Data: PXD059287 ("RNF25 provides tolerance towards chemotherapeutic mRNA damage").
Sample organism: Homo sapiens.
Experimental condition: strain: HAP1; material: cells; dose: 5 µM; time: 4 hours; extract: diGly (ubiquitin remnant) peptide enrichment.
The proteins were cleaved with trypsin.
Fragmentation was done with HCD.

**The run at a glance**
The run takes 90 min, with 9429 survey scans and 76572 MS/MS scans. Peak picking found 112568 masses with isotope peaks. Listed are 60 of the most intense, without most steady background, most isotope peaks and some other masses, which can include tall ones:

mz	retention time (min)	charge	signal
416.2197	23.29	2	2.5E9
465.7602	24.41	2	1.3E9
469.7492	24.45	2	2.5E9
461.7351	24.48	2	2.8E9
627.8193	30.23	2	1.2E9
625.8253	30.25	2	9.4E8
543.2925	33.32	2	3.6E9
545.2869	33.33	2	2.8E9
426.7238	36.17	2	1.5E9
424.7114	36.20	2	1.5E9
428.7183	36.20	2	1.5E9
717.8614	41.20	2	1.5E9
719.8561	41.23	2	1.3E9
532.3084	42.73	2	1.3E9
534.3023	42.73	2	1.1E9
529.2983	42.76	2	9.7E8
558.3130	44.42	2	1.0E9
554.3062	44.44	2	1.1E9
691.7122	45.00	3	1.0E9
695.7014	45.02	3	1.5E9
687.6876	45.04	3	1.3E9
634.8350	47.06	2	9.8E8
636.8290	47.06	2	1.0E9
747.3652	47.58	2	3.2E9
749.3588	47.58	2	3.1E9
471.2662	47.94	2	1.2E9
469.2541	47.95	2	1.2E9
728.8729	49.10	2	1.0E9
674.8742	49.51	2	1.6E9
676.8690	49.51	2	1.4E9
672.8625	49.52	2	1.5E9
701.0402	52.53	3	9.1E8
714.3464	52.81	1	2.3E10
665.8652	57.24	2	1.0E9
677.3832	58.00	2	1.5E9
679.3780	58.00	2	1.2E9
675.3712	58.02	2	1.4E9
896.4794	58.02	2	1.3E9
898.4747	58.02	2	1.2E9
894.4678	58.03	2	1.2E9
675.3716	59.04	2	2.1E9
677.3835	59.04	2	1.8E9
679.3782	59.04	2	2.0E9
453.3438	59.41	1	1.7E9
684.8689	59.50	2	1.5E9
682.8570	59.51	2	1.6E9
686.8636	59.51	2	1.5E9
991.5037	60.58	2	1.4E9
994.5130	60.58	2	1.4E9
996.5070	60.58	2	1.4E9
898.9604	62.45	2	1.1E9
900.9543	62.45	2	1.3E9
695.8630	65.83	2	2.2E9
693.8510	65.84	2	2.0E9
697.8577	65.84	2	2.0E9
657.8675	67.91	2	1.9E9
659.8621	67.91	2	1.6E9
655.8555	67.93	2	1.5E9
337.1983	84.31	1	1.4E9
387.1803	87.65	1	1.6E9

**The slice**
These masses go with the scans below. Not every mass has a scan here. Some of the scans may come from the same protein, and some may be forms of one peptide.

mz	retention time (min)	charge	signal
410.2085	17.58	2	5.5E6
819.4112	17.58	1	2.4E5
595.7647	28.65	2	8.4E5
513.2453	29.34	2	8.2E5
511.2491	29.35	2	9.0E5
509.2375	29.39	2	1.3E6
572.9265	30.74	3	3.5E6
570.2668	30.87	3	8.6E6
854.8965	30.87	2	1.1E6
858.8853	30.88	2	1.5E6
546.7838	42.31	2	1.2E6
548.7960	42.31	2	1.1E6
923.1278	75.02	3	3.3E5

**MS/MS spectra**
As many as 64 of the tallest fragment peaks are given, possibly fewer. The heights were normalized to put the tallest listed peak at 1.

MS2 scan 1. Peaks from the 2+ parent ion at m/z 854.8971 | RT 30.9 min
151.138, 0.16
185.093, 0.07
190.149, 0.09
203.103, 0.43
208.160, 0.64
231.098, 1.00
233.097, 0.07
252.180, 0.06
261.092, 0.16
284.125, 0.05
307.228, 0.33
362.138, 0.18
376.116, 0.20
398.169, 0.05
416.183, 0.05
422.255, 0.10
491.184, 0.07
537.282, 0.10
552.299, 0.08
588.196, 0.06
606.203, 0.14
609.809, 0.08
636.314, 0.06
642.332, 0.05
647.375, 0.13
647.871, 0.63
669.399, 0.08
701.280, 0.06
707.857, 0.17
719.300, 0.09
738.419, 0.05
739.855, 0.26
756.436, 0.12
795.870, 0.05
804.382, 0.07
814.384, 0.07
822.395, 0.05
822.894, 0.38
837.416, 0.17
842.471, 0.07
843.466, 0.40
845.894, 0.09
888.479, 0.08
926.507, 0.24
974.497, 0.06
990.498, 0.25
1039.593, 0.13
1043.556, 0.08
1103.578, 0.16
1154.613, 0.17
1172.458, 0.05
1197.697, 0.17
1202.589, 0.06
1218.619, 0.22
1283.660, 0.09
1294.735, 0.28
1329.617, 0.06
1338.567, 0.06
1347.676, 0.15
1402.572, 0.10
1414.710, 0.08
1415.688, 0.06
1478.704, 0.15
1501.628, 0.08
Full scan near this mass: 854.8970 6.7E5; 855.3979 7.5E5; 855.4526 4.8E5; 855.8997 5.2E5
Leading candidate: TEMEDLM(ox)SSK(+4)DDVGK(+4)
Reliability: confident
Protein: Myosin-9 (MYH9, P35579)
Fragment ions:
151.138,y1
190.149,y2-18
203.103,a2
208.160,y2
231.098,b2
233.097,internal-EM-28
261.092,internal-EM
307.228,y3
362.138,b3
376.116,internal-MED
422.255,y4
491.184,b4
537.282,y5
552.299,y10^2+
588.196,b5-18
606.203,b5
609.809,y11^2+
669.399,y6
701.280,b6-18
707.857,y13-64^2+
719.300,b6
738.419,y7-18
739.855,y13^2+
756.436,y7
795.870,y14-17^2+
804.382,y14^2+
822.894,prec-64^2+
843.466,y8
845.894,prec-18^2+
926.507,y9-64
990.498,y9
1039.593,y10-64
1103.578,y10
1154.613,y11-64
1218.619,y11
1283.660,y12-64
1338.567,b12-64
1347.676,y12
1402.572,b12
1478.704,y13
1501.628,b13

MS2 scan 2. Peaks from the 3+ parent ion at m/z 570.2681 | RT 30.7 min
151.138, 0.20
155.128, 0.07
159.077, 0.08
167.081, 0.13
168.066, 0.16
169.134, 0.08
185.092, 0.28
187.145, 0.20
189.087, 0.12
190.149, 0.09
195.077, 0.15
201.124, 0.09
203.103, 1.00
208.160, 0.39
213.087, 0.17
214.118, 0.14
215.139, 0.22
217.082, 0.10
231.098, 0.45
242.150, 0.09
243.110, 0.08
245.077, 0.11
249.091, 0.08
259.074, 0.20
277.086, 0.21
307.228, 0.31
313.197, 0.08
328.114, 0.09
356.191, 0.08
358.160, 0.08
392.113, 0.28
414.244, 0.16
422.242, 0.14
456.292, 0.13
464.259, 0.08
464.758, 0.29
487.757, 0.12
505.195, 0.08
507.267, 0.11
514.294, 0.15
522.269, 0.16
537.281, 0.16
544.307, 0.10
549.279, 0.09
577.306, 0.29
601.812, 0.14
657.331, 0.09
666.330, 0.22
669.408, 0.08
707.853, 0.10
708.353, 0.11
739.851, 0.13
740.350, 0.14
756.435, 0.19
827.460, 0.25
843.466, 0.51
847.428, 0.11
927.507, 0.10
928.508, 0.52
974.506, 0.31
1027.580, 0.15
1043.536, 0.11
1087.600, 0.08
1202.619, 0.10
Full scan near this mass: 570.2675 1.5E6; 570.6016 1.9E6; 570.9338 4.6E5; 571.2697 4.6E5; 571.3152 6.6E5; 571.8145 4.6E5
The same neutral mass as scan 1, in a different charge state and at about the same time. A modification may sit on another residue here, which would move the fragments between the two sites. Shared peaks include that scan's y1, y2, y3, y5, y6, y7, y8 and y13^2+.
Leading candidate: TEM(ox)EDLMSSK(+4)DDVGK(+4)
Reliability: confident
Protein: Myosin-9 (MYH9, P35579)
Fragment ions:
151.138,y1
190.149,y2-18
203.103,a2
208.160,y2
213.087,b2-18
217.082,internal-ED-28
231.098,b2
245.077,internal-ED
249.091,internal-EM(ox)-28
259.074,internal-EM(ox)-18
277.086,internal-EM(ox)
307.228,y3
358.160,internal-EDL
392.113,internal-M(ox)ED
422.242,y8^2+
487.757,y9^2+
505.195,internal-M(ox)EDL
537.281,y5
601.812,y11^2+
657.331,y12-18^2+
666.330,y12^2+
669.408,y6
707.853,y13-64^2+
708.353,y13-64^2+ isotope
739.851,y13^2+
740.350,y13^2+ isotope
756.435,y7
843.466,y8
974.506,y9
1087.600,y10
1202.619,y11

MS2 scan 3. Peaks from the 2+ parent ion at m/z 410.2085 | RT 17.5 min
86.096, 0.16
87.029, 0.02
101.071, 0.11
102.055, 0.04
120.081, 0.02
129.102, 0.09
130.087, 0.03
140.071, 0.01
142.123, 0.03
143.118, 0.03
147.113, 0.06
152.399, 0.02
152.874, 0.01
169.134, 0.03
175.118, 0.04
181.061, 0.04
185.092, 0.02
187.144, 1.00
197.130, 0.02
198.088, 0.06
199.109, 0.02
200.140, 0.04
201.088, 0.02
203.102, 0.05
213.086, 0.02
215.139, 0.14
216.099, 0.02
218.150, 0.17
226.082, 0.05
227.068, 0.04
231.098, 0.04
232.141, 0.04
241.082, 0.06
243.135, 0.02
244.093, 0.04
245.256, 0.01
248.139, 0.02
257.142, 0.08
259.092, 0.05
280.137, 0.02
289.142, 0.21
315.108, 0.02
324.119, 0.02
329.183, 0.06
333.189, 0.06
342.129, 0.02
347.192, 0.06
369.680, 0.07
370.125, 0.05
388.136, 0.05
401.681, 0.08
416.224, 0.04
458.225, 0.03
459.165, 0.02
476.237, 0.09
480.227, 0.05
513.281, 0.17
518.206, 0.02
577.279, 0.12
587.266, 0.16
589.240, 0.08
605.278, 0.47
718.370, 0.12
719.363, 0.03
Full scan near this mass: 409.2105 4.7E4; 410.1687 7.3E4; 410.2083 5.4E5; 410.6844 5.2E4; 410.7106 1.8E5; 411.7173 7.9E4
Leading candidate: TLEEEAK
Reliability: confident
Protein: Myosin-9 (MYH9, P35579)
Fragment ions:
86.096,imm. L/I
102.055,imm. E
129.102,y1-18
130.087,y1-17
147.113,y1
187.144,a2
197.130,b2-18
200.140,y2-18
201.088,internal-EA
215.139,b2
218.150,y2
231.098,internal-EE-28
241.082,internal-EE-18
243.135,internal-LE
259.092,internal-EE
329.183,y3-18
347.192,y3
370.125,internal-EEE-18
388.136,internal-EEE
458.225,y4-18
476.237,y4
587.266,y5-18
605.278,y5
718.370,y6

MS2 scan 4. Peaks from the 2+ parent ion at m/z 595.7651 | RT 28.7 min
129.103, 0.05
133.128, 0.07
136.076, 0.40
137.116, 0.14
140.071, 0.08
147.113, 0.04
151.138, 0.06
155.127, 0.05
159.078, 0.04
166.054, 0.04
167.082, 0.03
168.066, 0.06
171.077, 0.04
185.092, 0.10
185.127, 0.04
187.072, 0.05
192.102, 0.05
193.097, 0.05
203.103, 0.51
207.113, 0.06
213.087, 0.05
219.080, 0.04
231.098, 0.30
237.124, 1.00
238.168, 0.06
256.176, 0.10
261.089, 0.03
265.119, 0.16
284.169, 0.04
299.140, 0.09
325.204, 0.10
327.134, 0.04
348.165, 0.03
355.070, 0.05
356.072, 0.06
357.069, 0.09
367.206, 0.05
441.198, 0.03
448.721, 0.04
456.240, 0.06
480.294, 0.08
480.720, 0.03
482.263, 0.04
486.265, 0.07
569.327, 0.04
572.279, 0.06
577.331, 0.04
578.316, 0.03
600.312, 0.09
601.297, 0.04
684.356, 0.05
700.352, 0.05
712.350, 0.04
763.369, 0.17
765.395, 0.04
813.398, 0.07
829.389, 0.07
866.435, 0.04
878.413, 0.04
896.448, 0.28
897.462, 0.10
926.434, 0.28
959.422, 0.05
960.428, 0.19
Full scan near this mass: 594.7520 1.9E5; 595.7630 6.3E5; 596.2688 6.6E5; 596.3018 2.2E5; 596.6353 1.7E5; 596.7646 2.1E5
Against scan 1, the neutral mass is about 518.26 Da lighter. Shared peaks include that scan's b2 and y1. Shifted by that mass, divided by the ion's charge: scan 1's y7 to 238.168 (y2 here), y8 to 325.204 (y3 here), y13 to 960.428 (y8 here), y13^2+ to 480.720 (y8^2+ here).
Leading candidate: TEM(ox)EDLMSSK(+4)
Reliability: confident
Protein: Myosin-9 (MYH9, P35579)
Fragment ions:
133.128,y1-18
151.138,y1
203.103,a2
213.087,b2-18
231.098,b2
238.168,y2
325.204,y3
448.721,y8-64^2+
456.240,y4
480.720,y8^2+
569.327,y5
684.356,y6
813.398,y7
960.428,y8

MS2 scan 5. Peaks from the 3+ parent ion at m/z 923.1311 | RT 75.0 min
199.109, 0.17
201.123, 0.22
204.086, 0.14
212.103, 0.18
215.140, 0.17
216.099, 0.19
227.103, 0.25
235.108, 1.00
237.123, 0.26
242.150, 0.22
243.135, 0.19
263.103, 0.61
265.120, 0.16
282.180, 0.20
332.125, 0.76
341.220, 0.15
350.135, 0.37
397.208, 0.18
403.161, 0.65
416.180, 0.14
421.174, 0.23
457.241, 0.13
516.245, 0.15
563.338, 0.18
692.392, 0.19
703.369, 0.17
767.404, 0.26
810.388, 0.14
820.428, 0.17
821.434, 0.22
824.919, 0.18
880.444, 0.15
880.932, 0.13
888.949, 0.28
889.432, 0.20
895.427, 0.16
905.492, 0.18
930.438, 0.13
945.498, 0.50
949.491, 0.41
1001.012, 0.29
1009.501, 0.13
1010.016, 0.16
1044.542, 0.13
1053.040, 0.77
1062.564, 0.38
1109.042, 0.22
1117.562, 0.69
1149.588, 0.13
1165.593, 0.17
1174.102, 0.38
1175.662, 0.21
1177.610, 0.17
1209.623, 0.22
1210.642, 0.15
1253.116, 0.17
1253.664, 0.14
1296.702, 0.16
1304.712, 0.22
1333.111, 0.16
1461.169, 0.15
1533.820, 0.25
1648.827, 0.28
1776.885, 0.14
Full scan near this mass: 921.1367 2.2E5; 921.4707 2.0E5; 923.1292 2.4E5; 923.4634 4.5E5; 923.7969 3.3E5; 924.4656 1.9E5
Leading candidate: DFSALESQLQDTQELLQEENR(+10)QK(+8)
Reliability: probable
Protein: Myosin-9 (MYH9, P35579)
Fragment ions:
215.140,internal-LE-28
216.099,internal-SQ
235.108,a2
242.150,internal-QL
243.135,internal-LE
263.103,b2
332.125,b3-18
350.135,b3
403.161,b4-18
421.174,b4
457.241,internal-SQLQ
516.245,b5-18
563.338,y4
692.392,y5
767.404,y12^2+
821.434,y6
824.919,y13^2+
880.444,y14-17^2+
888.949,y14^2+
945.498,y15^2+
949.491,y7
1001.012,y16-17^2+
1009.501,y16^2+
1044.542,y8-18
1053.040,y17^2+
1062.564,y8
1109.042,y18-17^2+
1117.562,y18^2+
1165.593,y19-17^2+
1174.102,y19^2+
1175.662,y9
1209.623,y20^2+
1253.116,y21^2+
1304.712,y10
1533.820,y12
1648.827,y13
1776.885,y14

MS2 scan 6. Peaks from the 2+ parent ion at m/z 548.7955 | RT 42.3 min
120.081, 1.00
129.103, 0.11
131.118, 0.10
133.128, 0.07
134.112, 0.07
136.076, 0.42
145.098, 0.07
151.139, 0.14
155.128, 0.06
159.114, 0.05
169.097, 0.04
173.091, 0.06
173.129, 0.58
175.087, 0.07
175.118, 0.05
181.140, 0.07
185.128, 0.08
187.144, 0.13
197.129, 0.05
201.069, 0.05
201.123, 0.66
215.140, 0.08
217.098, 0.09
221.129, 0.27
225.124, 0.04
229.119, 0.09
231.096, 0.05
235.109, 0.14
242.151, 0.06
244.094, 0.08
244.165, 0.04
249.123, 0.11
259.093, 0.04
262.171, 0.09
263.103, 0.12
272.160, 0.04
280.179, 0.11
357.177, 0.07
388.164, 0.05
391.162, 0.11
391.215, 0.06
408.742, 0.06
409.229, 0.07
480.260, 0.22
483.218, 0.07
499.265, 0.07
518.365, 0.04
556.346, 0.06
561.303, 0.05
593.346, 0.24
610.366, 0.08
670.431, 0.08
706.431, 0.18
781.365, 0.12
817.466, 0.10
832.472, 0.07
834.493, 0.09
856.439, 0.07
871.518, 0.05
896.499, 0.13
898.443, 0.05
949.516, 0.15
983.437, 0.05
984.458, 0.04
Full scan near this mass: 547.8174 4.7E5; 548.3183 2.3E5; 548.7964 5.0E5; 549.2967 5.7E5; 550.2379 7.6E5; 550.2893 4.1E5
Leading candidate: FDQLLAEEK(+4)
Reliability: confident
Protein: Myosin-9 (MYH9, P35579) (or a close relative)
Fragment ions:
120.081,imm. F
133.128,y1-18
134.112,y1-17
151.139,y1
235.109,a2
262.171,y2-18
263.103,b2
280.179,y2
357.177,internal-DQL
391.162,b3
391.215,y3-18
408.742,y7-18^2+
409.229,y3
480.260,y4
593.346,y5
706.431,y6
817.466,y7-17
834.493,y7
949.516,y8

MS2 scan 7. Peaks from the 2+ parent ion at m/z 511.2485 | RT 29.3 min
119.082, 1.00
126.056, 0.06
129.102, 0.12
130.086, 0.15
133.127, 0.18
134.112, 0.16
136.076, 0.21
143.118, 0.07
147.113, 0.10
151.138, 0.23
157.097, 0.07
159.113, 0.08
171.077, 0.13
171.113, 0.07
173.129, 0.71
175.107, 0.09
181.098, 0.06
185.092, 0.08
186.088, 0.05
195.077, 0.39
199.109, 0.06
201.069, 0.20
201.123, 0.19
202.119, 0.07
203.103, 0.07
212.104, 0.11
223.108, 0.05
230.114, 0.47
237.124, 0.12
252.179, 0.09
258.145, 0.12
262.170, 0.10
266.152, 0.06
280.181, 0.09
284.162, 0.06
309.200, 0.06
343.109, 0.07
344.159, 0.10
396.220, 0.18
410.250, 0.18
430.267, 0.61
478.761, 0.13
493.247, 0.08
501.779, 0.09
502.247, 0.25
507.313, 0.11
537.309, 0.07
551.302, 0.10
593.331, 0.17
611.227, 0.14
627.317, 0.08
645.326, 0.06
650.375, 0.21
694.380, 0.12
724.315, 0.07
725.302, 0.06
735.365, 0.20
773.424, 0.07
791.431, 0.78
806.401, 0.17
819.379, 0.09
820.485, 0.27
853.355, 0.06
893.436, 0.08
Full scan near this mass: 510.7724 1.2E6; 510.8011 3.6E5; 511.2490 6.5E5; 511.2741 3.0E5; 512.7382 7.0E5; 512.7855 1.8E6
Leading candidate: QSAC[+125.0477]NLEK[+4.0251]
Reliability: probable
Protein: Myosin-9 (MYH9, P35579)
Fragment ions:
133.127,y1-18
134.112,y1-17
151.138,y1
262.170,y2-18
280.181,y2
502.247,prec-18^2+
507.313,y4
611.227,b5-18
724.315,b6-18
735.365,y5
806.401,y6
853.355,b7-18
893.436,y7

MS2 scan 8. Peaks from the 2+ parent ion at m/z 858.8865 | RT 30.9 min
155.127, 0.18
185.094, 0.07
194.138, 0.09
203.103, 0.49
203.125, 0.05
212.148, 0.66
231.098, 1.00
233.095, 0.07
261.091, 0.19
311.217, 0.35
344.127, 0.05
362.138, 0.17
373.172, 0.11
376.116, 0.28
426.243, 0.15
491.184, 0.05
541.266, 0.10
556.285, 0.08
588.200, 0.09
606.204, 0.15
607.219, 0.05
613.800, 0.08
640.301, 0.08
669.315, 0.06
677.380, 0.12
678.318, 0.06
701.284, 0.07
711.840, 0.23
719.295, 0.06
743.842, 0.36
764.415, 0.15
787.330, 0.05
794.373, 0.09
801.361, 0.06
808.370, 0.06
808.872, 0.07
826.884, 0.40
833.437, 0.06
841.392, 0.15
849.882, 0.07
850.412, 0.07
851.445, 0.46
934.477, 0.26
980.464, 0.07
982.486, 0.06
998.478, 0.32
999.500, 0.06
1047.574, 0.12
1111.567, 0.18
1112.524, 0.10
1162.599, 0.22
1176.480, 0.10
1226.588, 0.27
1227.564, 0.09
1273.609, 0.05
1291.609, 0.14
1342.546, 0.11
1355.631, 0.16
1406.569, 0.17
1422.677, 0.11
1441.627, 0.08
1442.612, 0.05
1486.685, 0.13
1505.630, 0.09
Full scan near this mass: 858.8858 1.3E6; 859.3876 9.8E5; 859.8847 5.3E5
Compared with scan 2, the neutral mass is about 7.98 Da heavier. Recurring here: that scan's b2. Shifted by that mass, divided by the ion's charge: that scan's y6 to 677.380, y7 to 764.415, y8 to 851.445, y13^2+ to 743.842.
Leading candidate: TEMEDLM(ox)SSK(+8)DDVGK(+8)
Reliability: confident
Protein: Myosin-9 (MYH9, P35579)
Fragment ions:
155.127,y1
194.138,y2-18
203.103,a2
212.148,y2
231.098,b2
233.095,internal-EM-28
261.091,internal-EM
311.217,y3
344.127,b3-18
362.138,b3
376.116,internal-MED
426.243,y4
491.184,b4
541.266,y5
556.285,y10^2+
588.200,b5-18
606.204,b5
613.800,y11^2+
669.315,y12-18^2+
677.380,y6
678.318,y12^2+
701.284,b6-18
711.840,y13-64^2+
719.295,b6
743.842,y13^2+
764.415,y7
808.370,y14^2+
808.872,y14^2+ isotope
826.884,prec-64^2+
833.437,y8-18
849.882,prec-18^2+
851.445,y8
934.477,y9-64
980.464,y9-18
998.478,y9
1111.567,y10
1162.599,y11-64
1226.588,y11
1355.631,y12
1406.569,b12
1422.677,y13-64
1441.627,b13-64
1486.685,y13
1505.630,b13

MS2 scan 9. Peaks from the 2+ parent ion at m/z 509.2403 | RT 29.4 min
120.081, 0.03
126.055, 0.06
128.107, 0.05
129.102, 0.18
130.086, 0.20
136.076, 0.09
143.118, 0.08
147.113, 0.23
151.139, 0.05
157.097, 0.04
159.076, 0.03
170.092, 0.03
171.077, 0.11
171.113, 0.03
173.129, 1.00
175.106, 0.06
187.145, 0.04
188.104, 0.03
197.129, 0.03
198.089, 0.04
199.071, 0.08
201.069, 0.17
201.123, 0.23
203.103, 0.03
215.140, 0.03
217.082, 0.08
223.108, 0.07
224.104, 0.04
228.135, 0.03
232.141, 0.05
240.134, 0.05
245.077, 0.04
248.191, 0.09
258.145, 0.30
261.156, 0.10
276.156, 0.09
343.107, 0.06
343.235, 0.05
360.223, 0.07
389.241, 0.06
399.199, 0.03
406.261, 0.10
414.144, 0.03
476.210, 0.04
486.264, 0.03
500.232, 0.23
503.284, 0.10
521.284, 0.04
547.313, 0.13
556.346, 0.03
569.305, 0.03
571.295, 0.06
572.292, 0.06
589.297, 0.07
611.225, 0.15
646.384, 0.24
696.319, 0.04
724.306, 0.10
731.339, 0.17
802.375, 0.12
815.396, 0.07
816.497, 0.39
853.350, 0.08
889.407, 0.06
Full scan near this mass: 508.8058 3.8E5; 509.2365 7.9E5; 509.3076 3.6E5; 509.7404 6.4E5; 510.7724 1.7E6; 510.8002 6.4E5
Relative to scan 7, the neutral mass is about 4.02 Da lighter. Shifted by that mass: scan 7's y5 to 731.339, y6 to 802.375, y7 to 889.407.
Leading candidate: QSAC[+125.0477]NLEK
Reliability: probable
Protein: Myosin-9 (MYH9, P35579)
Fragment ions:
129.102,y1-18
130.086,y1-17
147.113,y1
188.104,a2
198.089,b2-18
199.071,b2-17
258.145,y2-18
276.156,y2
389.241,y3
414.144,internal-AC[+125.0477]N
500.232,prec-18^2+
503.284,y4
611.225,b5-18
724.306,b6-18
731.339,y5
802.375,y6
853.350,b7-18
889.407,y7

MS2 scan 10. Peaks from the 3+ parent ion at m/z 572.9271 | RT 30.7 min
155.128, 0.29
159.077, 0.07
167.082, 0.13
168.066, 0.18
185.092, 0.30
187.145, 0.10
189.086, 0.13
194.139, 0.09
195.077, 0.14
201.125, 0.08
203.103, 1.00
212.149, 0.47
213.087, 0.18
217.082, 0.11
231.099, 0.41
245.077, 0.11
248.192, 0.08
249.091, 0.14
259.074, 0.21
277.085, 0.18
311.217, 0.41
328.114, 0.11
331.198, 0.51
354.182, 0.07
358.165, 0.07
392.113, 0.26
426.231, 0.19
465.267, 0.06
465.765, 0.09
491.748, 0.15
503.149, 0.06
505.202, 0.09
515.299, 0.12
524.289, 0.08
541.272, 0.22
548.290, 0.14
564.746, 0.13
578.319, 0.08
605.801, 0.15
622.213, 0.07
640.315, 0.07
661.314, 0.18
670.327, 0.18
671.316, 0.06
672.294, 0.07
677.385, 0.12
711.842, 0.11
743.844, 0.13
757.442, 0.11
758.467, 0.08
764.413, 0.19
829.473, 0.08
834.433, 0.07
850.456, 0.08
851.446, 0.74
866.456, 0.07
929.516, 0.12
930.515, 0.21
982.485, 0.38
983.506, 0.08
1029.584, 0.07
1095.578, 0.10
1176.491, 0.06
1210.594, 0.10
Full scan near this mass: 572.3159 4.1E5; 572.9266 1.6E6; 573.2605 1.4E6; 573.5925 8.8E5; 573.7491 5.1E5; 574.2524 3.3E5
Same neutral mass as scan 8, in a different charge state and at about the same time. A modification may sit on another residue here, which would move the fragments between the two sites. Shared peaks include scan 8's y1, y2, y3, y5, y6, y7, y8 and y13^2+.
Leading candidate: TEM(ox)EDLMSSK(+8)DDVGK(+8)
Reliability: confident
Protein: Myosin-9 (MYH9, P35579)
Fragment ions:
155.128,y1
194.139,y2-18
203.103,a2
212.149,y2
213.087,b2-18
217.082,internal-ED-28
231.099,b2
245.077,internal-ED
249.091,internal-EM(ox)-28
259.074,internal-EM(ox)-18
277.085,internal-EM(ox)
311.217,y3
358.165,internal-EDL
392.113,internal-M(ox)ED
426.231,y8^2+
491.748,y9^2+
541.272,y5
548.290,y10^2+
605.801,y11^2+
622.213,b5
661.314,y12-18^2+
670.327,y12^2+
677.385,y6
711.842,y13-64^2+
743.844,y13^2+
764.413,y7
834.433,y8-17
851.446,y8
982.485,y9
1095.578,y10
1176.491,b10
1210.594,y11

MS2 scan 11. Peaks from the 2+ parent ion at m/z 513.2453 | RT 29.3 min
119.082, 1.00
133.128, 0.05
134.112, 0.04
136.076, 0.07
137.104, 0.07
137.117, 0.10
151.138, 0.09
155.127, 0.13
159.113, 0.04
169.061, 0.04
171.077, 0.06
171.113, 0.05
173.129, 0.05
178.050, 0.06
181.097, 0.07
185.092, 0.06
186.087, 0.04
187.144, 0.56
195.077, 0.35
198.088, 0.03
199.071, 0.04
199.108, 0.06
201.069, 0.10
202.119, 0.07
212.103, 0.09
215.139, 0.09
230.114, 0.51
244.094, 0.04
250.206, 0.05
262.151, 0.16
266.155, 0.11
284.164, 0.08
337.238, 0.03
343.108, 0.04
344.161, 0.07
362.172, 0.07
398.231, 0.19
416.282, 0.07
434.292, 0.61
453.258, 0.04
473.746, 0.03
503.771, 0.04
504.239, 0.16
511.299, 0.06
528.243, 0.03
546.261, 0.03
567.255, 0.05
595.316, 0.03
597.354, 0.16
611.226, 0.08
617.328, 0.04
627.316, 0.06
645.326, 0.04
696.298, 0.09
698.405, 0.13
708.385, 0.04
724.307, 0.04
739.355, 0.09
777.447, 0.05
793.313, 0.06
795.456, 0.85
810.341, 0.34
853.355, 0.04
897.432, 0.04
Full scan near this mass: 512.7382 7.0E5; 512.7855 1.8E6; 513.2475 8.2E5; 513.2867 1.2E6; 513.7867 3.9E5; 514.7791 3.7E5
Against scan 9, the neutral mass is about 8.01 Da heavier. Shifted by that mass: that scan's y1 to 155.127, y4 to 511.299, y5 to 739.355, y7 to 897.432.
Leading candidate: QSAC[+125.0477]NLEK[+8.0142]
Reliability: probable
Protein: Myosin-9 (MYH9, P35579)
Fragment ions:
137.117,y1-18
155.127,y1
198.088,b2-18
199.071,b2-17
266.155,y2-18
504.239,prec-18^2+
511.299,y4
611.226,b5-18
724.307,b6-18
739.355,y5
853.355,b7-18
897.432,y7

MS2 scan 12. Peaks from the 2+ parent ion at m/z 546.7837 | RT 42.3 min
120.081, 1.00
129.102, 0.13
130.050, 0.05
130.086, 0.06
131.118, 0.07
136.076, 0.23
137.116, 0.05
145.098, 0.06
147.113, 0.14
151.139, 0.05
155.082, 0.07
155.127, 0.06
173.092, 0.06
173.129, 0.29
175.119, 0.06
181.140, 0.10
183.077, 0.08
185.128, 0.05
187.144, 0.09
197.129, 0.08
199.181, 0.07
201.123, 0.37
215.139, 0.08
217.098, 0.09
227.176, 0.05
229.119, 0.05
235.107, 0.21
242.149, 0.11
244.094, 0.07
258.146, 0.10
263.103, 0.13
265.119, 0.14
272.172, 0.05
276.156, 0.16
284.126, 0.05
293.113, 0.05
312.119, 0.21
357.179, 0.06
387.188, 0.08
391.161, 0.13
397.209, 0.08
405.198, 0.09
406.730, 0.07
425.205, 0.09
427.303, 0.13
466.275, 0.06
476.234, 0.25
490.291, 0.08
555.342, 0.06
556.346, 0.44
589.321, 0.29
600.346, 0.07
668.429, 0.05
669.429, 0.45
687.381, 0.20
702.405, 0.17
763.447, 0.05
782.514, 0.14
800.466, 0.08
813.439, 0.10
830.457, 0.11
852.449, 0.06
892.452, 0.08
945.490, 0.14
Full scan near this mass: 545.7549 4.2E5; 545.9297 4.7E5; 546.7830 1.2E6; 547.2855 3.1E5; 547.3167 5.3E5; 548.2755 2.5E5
Compared with scan 6, the neutral mass is about 4.02 Da lighter. Recurring here: that scan's b2 and b3. Moved by the same mass: that scan's y1 to 147.113, y2 to 276.156, y3 to 405.198, y4 to 476.234, y5 to 589.321.
Leading candidate: FDQLLAEEK
Reliability: confident
Protein: Myosin-9 (MYH9, P35579) (or a close relative)
Fragment ions:
120.081,imm. F
129.102,y1-18
130.086,y1-17
147.113,y1
235.107,a2
258.146,y2-18
263.103,b2
276.156,y2
357.179,internal-DQL
387.188,y3-18
391.161,b3
405.198,y3
406.730,y7-18^2+
476.234,y4
589.321,y5
702.405,y6
813.439,y7-17
830.457,y7
945.490,y8

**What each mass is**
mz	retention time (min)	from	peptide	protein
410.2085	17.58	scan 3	TLEEEAK	MYH9
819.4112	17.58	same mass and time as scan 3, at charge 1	TLEEEAK	MYH9
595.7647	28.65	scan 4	TEM(ox)EDLMSSK(+4)	MYH9
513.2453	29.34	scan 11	QSAC[+125.0477]NLEK[+8.0142]	MYH9
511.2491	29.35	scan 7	QSAC[+125.0477]NLEK[+4.0251]	MYH9
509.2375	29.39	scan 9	QSAC[+125.0477]NLEK	MYH9
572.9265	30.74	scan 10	TEM(ox)EDLMSSK(+8)DDVGK(+8)	MYH9
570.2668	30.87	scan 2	TEM(ox)EDLMSSK(+4)DDVGK(+4)	MYH9
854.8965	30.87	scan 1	TEMEDLM(ox)SSK(+4)DDVGK(+4)	MYH9
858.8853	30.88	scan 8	TEMEDLM(ox)SSK(+8)DDVGK(+8)	MYH9
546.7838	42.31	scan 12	FDQLLAEEK	MYH9 (or a close relative)
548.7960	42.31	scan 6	FDQLLAEEK(+4)	MYH9 (or a close relative)
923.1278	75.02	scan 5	DFSALESQLQDTQELLQEENR(+10)QK(+8)	MYH9

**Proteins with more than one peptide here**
- Scans 1, 2, 3, 4, 5, 6, 7, 8, 9, 10, 11 and 12: 6 peptides of Myosin-9 (MYH9, P35579). These scans cover residues 1175-1181, 1302-1324, 1434-1441, 1446-1454 and 1504-1518 of its 1960 residues. 1 of the peptides could also come from a close relative.